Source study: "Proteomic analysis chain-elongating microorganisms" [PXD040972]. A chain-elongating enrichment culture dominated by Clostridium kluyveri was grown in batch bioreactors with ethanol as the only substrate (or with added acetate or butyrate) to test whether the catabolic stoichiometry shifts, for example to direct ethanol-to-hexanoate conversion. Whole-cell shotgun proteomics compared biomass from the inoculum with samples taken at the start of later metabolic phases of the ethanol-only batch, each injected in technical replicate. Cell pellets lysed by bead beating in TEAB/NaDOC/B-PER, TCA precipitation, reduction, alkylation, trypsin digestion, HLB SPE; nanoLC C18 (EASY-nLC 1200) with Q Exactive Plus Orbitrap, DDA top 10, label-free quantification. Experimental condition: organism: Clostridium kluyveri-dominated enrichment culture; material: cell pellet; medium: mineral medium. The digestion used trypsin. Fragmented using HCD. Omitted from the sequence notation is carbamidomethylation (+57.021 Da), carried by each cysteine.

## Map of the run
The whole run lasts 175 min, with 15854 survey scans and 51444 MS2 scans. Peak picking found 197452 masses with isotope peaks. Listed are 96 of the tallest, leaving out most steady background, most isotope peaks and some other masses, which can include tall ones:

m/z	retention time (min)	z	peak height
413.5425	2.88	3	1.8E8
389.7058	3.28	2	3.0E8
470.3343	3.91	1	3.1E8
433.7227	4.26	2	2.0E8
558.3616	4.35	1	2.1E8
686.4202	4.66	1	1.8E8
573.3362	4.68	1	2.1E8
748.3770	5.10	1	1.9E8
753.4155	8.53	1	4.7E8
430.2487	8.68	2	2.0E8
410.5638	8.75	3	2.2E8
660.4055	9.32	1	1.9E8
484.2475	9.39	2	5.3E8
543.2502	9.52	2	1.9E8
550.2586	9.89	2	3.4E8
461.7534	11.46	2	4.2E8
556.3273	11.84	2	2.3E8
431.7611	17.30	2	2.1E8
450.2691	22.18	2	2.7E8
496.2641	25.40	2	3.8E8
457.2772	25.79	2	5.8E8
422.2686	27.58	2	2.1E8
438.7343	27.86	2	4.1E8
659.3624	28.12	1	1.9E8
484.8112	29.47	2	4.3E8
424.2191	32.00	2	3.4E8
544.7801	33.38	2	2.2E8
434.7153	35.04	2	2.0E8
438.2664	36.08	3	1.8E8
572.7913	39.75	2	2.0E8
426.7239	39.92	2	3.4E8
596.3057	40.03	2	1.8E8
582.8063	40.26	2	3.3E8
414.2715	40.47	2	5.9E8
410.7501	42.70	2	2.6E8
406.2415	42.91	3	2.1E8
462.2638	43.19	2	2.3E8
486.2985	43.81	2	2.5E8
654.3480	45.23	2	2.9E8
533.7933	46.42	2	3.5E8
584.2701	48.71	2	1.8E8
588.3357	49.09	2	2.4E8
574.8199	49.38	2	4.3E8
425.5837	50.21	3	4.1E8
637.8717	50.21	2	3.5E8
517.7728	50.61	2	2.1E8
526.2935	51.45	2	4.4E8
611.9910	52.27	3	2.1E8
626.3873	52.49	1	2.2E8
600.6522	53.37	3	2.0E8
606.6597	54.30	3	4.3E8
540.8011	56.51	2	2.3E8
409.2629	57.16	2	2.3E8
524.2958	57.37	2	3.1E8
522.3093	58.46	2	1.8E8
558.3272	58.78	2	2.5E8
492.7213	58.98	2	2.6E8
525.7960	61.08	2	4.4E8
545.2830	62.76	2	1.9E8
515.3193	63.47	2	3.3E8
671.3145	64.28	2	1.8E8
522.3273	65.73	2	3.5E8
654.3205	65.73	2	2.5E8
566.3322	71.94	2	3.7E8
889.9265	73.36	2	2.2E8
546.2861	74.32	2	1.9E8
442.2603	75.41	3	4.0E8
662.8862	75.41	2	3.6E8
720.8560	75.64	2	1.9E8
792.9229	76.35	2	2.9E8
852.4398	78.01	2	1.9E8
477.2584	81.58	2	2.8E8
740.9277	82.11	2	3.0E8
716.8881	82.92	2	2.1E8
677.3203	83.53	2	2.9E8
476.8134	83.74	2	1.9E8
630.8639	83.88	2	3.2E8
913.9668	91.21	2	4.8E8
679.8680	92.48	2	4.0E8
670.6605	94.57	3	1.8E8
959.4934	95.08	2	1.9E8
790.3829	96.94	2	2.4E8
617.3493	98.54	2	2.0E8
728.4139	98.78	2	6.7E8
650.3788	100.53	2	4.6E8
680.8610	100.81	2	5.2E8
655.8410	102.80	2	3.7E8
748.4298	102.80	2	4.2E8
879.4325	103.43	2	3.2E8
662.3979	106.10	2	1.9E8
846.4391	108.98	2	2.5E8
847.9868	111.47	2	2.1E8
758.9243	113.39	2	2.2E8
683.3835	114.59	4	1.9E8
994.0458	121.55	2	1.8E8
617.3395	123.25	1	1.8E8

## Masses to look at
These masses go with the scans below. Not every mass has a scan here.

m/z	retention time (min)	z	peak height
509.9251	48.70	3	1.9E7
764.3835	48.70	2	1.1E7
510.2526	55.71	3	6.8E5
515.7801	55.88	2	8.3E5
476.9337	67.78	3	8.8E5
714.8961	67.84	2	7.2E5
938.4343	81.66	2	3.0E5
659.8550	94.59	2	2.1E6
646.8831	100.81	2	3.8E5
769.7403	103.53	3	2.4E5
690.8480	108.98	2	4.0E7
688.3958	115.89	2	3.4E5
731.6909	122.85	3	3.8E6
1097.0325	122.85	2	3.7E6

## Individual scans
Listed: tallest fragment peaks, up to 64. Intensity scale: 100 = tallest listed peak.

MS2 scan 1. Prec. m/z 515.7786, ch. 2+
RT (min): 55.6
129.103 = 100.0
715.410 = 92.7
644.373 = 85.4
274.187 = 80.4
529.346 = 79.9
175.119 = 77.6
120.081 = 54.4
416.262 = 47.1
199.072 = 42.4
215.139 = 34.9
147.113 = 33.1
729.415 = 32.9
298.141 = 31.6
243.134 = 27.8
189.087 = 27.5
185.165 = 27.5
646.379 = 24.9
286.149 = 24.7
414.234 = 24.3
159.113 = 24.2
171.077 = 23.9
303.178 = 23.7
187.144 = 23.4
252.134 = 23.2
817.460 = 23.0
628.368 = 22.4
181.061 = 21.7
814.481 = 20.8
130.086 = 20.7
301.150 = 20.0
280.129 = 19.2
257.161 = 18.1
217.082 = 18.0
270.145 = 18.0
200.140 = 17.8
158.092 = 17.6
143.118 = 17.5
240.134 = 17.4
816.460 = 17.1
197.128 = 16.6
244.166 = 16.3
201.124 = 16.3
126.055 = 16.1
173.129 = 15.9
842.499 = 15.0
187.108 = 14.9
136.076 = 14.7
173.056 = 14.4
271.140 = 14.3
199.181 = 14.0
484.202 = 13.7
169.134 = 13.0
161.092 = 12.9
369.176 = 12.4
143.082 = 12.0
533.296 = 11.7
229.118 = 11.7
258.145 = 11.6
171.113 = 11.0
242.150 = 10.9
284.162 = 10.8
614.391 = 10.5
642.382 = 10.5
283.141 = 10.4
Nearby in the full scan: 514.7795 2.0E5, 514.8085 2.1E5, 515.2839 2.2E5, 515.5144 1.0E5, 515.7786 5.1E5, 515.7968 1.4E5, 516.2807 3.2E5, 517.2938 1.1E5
Ions assigned: y1 175.119, y2 303.178, y3 416.262, y4 529.346, y5 644.373, y6 715.410, y7 814.481, b2 217.082, y1-17 158.092, y2-17 286.149, b2-18 199.072, b3-18 298.141, b4-18 369.176, b5-18 484.202, a2 189.087, internal SVA-18 240.134, internal SVA 258.145
Match: ESVADIIQR
Probability correct: 99%

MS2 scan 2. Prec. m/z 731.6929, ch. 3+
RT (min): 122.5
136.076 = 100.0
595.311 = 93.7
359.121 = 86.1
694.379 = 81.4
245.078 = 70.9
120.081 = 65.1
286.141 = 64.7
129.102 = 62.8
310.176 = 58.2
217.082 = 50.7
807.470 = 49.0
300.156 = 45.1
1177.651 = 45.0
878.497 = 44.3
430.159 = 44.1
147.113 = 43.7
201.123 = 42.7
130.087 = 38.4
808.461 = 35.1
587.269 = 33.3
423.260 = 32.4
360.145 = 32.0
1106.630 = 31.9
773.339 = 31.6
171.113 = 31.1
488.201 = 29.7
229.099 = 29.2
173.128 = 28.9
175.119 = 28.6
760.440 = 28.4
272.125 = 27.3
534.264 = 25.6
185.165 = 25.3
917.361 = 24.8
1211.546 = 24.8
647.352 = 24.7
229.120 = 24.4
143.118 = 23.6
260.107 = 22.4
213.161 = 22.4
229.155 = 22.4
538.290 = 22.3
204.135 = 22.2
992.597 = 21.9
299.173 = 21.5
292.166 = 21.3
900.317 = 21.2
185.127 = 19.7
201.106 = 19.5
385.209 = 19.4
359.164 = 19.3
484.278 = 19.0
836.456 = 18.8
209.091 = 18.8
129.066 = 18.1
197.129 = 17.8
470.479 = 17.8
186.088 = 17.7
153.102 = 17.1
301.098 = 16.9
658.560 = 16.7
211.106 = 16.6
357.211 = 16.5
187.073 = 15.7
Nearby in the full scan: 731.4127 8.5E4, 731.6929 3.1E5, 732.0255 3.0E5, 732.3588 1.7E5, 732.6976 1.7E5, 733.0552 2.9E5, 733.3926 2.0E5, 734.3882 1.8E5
Ions assigned: y1 147.113, y2 310.176, y3 423.260, y4 538.290, y5 595.311, y6 694.379, y7 807.470, y8 878.497, y10 1106.630, y11 1177.651, b2 245.078, b3 359.121, b4 430.159, b8 917.361, y1-18 129.102, y1-17 130.087, y2-18 292.166, b8-17 900.317, a2 217.082, internal VA-28 143.118, internal VA 171.113, internal LA 185.127, internal IV-28 185.165, internal NA 186.088, internal AD 187.073, internal PM-28 201.106, internal DL-28 201.123, internal IV 213.161, internal PM 229.099, internal DL 229.120, internal MQ 260.107, internal VGD 272.125, internal VAD 286.141, internal QVA 299.173, internal ADL 300.156, internal PMM 360.145, internal IVGD 385.209, internal PMMQ 488.201, internal PMMQV 587.269, immonium Y 136.076
Match: DENAPMMQVADLAIVGDLYK
Probability correct: 99%

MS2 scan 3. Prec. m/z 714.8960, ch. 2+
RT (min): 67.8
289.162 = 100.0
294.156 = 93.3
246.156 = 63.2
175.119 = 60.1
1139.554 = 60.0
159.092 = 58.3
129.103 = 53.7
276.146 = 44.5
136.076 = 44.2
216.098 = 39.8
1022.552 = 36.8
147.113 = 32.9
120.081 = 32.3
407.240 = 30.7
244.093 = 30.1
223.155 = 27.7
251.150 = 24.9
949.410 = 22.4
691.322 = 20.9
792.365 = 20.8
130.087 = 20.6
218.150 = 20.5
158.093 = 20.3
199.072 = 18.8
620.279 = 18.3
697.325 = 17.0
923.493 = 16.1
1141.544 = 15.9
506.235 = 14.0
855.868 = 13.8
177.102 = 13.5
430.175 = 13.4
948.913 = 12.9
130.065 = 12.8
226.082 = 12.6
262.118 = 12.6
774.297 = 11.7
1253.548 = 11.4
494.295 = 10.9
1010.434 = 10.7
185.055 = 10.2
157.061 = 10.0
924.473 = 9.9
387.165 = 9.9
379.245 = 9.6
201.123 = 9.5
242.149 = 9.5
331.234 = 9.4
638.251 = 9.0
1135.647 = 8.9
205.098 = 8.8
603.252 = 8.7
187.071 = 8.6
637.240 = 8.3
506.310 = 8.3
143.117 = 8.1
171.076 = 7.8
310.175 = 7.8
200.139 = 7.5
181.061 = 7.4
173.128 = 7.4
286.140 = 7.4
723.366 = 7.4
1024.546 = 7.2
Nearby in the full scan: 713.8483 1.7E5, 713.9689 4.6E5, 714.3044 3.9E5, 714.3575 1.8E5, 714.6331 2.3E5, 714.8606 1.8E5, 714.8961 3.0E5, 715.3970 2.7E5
Ions assigned: y1 147.113, y2 218.150, y3 331.234, y4 494.295, y6 723.366, y8 923.493, y9 1022.552, y10 1135.647, b3 294.156, b4 407.240, b5 506.310, y1-17 130.087, y2-18 200.139, y2-17 201.123, b3-18 276.146, a2 129.103, a4 379.245, immonium Y 136.076
Match: GVHIVTVNDYLAK
Probability correct: 99%

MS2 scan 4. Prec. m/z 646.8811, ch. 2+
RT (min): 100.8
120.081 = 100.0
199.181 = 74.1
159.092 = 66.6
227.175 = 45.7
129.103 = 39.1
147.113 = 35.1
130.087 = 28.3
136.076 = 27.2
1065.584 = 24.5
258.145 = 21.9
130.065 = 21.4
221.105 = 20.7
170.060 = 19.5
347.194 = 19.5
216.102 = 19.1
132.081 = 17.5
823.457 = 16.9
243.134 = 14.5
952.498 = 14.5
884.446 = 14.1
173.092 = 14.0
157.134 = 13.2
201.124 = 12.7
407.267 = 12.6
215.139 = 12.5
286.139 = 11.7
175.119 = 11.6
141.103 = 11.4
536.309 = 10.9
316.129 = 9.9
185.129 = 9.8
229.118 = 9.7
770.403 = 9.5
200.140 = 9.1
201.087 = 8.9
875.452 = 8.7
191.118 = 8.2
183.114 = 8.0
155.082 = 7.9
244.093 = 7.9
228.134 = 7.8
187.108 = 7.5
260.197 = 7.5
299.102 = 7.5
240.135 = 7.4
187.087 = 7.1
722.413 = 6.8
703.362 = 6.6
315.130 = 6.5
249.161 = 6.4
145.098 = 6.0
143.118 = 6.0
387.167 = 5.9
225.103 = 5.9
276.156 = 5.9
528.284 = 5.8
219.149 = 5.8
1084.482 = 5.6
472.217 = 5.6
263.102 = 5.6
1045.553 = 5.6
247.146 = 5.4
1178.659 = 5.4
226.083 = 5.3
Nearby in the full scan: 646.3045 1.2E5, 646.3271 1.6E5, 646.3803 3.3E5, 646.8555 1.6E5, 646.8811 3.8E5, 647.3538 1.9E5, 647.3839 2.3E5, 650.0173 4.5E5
Ions assigned: y1 147.113, y2 260.197, y3 407.267, y4 536.309, y6 722.413, y7 823.457, y8 952.498, y9 1065.584, y10 1178.659, b2 227.175, y1-18 129.103, y1-17 130.087, a2 199.181, immonium F 120.081
Match: ILLETSVEFLK at M+1
Probability correct: 99%

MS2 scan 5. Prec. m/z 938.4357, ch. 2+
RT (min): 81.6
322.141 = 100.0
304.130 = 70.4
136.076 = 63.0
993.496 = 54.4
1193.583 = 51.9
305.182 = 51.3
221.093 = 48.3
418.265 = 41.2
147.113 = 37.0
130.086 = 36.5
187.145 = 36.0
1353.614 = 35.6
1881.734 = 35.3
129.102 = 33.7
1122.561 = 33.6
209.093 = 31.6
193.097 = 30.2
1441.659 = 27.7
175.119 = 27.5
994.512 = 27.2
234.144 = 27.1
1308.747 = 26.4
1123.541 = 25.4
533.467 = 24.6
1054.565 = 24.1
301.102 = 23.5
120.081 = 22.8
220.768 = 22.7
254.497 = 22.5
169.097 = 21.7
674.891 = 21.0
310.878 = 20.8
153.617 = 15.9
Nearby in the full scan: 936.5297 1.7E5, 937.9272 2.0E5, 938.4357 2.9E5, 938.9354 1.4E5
Ions assigned: y1 147.113, y2 234.144, y3 305.182, y4 418.265, y10 993.496, y11 1122.561, y12 1193.583, y13 1353.614, b2 221.093, b3 322.141, y1-18 129.102, y1-17 130.086, b3-18 304.130, a2 193.097, immonium Y 136.076
Match: GYTLSCAESCTGGLIASK at M+1
Probability correct: 99%

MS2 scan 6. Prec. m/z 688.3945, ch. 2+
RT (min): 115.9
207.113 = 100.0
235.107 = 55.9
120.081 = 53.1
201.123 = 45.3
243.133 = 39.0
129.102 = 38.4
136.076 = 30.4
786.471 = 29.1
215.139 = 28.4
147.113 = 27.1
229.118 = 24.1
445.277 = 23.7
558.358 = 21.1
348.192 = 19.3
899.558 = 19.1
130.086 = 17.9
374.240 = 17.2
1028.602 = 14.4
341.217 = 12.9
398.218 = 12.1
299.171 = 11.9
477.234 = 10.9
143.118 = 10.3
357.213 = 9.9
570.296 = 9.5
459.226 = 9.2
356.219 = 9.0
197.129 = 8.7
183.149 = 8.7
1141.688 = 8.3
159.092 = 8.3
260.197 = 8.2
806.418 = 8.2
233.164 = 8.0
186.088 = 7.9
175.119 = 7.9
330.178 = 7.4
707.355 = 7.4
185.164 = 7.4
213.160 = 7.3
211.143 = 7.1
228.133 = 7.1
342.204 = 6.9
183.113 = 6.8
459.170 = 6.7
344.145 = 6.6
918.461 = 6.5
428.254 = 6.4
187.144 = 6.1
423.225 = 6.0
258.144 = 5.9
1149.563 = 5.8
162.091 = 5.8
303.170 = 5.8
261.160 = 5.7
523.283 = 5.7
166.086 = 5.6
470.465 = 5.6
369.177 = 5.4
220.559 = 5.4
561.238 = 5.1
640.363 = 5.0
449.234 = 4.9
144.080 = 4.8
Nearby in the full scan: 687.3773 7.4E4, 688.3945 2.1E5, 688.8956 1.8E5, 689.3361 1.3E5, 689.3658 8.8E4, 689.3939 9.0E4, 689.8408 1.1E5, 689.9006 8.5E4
Ions assigned: y1 147.113, y2 260.197, y3 374.240, y4 445.277, y5 558.358, y7 786.471, y8 899.558, y9 1028.602, y10 1141.688, b2 235.107, b3 348.192, b4 477.234, y1-18 129.102, y1-17 130.086, y3-17 357.213, y4-17 428.254, b3-18 330.178, b4-18 459.226, a2 207.113, internal LV-28 185.164, internal AN 186.088, internal VE-28 201.123, internal LV 213.160, internal LE-28 215.139, internal NL 228.133, internal VE 229.118, internal FL-28 233.164, internal LE 243.133, internal FL 261.160, internal IAN 299.171, internal ELV 342.204, internal LEL 356.219, immonium F 120.081
Match: SFLELVEIANLK
Probability correct: 99%

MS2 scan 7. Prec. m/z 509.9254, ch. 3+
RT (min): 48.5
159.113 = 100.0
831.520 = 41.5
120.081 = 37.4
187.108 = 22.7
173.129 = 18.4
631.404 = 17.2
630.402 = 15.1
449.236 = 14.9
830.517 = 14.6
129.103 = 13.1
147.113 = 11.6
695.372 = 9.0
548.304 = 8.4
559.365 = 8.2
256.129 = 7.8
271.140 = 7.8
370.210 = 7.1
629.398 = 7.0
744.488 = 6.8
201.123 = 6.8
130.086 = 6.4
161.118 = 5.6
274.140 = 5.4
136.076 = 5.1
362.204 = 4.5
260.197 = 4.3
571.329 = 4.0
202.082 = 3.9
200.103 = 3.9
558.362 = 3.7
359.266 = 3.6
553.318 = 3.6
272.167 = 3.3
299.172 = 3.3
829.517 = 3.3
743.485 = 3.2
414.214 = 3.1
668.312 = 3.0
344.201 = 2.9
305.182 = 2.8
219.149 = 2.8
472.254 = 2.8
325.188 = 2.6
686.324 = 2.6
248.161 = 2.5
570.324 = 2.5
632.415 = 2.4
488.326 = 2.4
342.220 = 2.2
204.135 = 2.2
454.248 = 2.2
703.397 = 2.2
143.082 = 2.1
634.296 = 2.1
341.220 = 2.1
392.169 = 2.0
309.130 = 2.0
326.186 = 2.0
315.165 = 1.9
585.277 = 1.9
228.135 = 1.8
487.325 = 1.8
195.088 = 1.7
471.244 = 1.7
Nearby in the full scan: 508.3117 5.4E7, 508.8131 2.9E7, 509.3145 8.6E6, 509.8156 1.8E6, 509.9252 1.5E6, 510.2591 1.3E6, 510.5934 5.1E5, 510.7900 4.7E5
Ions assigned: y1 147.113, y2 248.161, y3 305.182, y4 362.204, y5 449.236, y6 548.304, y7 695.372, b3 414.214, b5 585.277, b6 686.324, y1-18 129.103, y1-17 130.086, b6-18 668.312, internal SGG 202.082, internal HGN 309.130, immonium F 120.081, immonium Y 136.076
Match: YIHGNTFFVSGGTK
Probability correct: 99%

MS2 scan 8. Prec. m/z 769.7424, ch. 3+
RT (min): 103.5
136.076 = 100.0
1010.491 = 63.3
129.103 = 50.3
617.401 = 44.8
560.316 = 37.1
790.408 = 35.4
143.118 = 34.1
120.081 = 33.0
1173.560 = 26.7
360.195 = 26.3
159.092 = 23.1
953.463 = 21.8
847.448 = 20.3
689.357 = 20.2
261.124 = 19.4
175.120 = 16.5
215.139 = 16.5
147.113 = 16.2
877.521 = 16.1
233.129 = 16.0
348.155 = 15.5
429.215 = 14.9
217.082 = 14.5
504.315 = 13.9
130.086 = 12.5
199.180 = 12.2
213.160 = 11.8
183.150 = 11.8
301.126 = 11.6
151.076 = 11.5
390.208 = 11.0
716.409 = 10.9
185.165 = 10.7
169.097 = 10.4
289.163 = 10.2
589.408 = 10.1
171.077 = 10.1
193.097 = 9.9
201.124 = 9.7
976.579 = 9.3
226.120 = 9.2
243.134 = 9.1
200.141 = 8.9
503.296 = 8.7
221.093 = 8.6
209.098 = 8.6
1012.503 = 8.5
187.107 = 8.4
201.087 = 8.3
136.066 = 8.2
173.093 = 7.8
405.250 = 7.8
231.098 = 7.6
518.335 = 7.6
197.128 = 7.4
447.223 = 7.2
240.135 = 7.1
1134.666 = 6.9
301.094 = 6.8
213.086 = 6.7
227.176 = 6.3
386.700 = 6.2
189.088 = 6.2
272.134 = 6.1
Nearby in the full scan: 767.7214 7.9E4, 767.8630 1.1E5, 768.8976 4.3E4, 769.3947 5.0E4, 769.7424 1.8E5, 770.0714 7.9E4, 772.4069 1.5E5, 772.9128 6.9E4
Ions assigned: y1 175.120, y2 289.163, y3 360.195, y5 560.316, y6 689.357, y7 790.408, y8 953.463, y9 1010.491, y10 1173.560, b3 405.250, b4 504.315, b5 617.401, b7 877.521, b8 976.579, b10 1134.666, y2-17 272.134, y7-18^2+ 386.700, a5 589.408, internal VS-18 169.097, internal IV-28 185.165, internal VS 187.107, internal ES-28 189.088, internal YG-28 193.097, internal SL 201.124, internal TE-18 213.086, internal IV 213.160, internal ES 217.082, internal YG 221.093, internal TE 231.098, internal PY-28 233.129, internal PY 261.124, internal PYVS 447.223, immonium Y 136.076
Match: KYIVIPYVSAYGYTESLANR
Probability correct: 99%

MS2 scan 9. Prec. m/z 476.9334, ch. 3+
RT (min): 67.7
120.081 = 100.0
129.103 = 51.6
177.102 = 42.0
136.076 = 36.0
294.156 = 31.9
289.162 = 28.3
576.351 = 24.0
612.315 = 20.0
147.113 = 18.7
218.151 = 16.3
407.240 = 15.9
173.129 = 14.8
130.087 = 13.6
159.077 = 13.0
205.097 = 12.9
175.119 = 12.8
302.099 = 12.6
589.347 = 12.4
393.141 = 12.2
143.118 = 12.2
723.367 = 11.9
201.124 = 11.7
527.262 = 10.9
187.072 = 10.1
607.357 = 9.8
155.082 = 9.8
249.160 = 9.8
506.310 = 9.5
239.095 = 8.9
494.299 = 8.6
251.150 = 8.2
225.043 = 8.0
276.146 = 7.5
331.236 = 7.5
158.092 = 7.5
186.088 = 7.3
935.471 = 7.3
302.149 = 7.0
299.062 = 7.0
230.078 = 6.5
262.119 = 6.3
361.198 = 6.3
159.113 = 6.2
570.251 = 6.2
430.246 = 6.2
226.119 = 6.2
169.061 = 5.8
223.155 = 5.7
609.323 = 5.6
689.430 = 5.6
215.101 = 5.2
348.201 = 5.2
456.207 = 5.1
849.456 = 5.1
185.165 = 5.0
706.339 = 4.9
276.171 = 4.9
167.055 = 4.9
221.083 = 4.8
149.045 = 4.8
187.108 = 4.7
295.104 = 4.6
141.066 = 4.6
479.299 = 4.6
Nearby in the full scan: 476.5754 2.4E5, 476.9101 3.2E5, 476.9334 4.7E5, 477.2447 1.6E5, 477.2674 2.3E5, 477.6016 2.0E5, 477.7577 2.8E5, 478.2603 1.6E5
The same neutral mass as scan 3, in a different charge state and at about the same time. Shared peaks include that scan's b3, b4, b5, y1, y2, y3, y4 and y6.
Ions assigned: y1 147.113, y2 218.151, y3 331.236, y4 494.299, y5 609.323, y6 723.367, b3 294.156, b4 407.240, b5 506.310, b6 607.357, y1-17 130.087, y2-17 201.124, y6-17 706.339, b3-18 276.146, b6-18 589.347, a2 129.103, internal NDY 393.141, immonium Y 136.076
Match: GVHIVTVNDYLAK
Probability correct: 99%

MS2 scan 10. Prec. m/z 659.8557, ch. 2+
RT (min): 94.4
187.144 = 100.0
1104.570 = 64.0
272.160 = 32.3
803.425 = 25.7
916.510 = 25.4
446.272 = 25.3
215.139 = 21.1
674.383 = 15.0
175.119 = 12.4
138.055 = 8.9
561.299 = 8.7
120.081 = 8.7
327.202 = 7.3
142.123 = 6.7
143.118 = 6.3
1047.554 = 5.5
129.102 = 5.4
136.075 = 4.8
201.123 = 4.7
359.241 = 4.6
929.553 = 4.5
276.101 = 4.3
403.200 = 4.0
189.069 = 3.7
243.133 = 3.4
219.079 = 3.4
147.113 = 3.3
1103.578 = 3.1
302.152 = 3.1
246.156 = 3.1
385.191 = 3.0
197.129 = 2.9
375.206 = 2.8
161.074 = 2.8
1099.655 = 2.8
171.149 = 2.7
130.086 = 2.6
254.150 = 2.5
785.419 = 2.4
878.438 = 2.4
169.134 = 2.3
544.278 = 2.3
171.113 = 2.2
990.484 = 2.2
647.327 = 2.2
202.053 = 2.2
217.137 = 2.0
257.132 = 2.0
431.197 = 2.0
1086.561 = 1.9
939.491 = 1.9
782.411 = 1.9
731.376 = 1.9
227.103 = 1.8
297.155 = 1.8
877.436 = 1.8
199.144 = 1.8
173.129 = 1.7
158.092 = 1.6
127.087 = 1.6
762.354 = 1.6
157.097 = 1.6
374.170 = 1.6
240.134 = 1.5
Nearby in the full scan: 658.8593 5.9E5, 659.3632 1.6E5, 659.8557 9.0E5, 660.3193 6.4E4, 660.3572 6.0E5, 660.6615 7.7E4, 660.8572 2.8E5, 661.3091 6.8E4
Ions assigned: y1 175.119, y2 246.156, y3 359.241, y4 446.272, y5 561.299, y6 674.383, y7 803.425, y8 916.510, y9 1047.554, y10 1104.570, b2 215.139, b3 272.160, b4 403.200, y1-17 158.092, y5-17 544.278, y7-18 785.419, y10-18 1086.561, b2-18 197.129, b3-18 254.150, b4-18 385.191, a2 187.144, a4 375.206, internal IG-28 143.118, internal GM-28 161.074, internal IG 171.113, internal SI-28 173.129, internal GM 189.069, internal SI 201.123, internal IE 243.133, internal IGM 302.152, internal GMIE 431.197
Match: TIGMIELN(deam)SIAR
Probability correct: 99%

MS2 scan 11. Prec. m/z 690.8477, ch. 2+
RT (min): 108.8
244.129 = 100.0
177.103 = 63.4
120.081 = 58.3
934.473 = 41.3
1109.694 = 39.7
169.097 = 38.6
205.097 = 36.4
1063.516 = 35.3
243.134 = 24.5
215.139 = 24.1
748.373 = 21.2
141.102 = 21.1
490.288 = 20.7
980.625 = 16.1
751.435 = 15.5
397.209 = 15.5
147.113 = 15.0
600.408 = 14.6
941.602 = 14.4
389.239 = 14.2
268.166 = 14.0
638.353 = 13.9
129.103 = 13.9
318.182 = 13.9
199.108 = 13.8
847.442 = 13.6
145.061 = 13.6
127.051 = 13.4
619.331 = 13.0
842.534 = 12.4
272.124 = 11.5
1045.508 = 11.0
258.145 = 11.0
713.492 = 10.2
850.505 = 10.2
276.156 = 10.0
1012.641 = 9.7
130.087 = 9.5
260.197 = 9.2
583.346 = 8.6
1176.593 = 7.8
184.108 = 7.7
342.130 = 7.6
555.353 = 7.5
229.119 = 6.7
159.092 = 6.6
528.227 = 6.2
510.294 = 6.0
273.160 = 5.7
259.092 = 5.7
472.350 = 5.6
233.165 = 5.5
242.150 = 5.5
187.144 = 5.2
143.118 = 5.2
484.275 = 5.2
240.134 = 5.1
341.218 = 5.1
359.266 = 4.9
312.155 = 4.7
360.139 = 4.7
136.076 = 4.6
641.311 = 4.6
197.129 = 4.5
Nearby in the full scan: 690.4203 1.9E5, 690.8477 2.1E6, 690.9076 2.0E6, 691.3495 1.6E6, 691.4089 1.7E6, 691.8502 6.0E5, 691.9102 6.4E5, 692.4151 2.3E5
Ions assigned: y1 147.113, y2 276.156, y3 389.239, y4 490.288, y5 619.331, y6 748.373, y7 847.442, y8 934.473, y9 1063.516, y10 1176.593, b2 205.097, b3 318.182, y1-18 129.103, y1-17 130.087, y2-18 258.145, y9-18 1045.508, a2 177.103, internal EET-18 342.130, internal EET 360.139, immonium F 120.081
Match: GFIESVEETLEK
Probability correct: 99%

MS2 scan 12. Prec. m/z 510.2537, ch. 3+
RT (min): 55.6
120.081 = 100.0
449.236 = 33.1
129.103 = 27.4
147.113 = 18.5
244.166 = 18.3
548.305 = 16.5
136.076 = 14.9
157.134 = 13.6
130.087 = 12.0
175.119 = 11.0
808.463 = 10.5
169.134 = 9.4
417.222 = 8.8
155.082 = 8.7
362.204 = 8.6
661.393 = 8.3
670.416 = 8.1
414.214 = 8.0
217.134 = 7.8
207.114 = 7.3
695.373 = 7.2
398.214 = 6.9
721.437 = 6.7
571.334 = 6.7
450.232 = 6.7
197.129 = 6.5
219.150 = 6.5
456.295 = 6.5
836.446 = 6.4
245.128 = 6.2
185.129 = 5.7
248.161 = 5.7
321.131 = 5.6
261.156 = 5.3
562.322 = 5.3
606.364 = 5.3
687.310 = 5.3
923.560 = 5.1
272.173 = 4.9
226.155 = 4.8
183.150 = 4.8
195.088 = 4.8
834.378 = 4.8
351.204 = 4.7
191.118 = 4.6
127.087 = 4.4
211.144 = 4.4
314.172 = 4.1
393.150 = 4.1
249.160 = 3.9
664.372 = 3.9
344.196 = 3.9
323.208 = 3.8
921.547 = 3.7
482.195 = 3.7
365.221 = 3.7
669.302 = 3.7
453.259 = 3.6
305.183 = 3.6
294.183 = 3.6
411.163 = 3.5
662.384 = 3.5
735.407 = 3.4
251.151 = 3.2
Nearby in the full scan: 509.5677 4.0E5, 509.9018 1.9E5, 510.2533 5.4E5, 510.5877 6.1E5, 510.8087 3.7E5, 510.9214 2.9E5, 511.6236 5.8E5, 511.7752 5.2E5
Compared with scan 7, the neutral mass is about 0.98 Da heavier. Recurring here: scan 7's b3, y1, y2, y3, y4, y5, y6 and y7. Moved by the same mass: scan 7's b6 to 687.310.
Ions assigned: y1 147.113, y2 248.161, y3 305.183, y4 362.204, y5 449.236, y6 548.305, y7 695.373, b3 414.214, b6 687.310, b7 834.378, y1-18 129.103, y1-17 130.087, y4-18 344.196, b6-18 669.302, a2 249.160, internal HG 195.088, internal IH 251.151, internal HGN(deam)T 411.163, immonium F 120.081, immonium Y 136.076
Match: YIHGN(deam)TFFVSGGTK
Probability correct: 95%

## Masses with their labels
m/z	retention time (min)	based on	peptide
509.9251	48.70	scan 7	YIHGNTFFVSGGTK
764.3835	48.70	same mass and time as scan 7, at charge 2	YIHGNTFFVSGGTK
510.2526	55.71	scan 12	YIHGN(deam)TFFVSGGTK
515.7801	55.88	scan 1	ESVADIIQR
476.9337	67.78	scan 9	GVHIVTVNDYLAK
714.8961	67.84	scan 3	GVHIVTVNDYLAK
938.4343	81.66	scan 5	GYTLSCAESCTGGLIASK at M+1
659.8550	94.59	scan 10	TIGMIELN(deam)SIAR
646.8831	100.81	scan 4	ILLETSVEFLK at M+1
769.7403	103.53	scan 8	KYIVIPYVSAYGYTESLANR
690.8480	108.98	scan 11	GFIESVEETLEK
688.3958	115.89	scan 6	SFLELVEIANLK
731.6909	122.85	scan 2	DENAPMMQVADLAIVGDLYK
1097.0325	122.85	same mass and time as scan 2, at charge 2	DENAPMMQVADLAIVGDLYK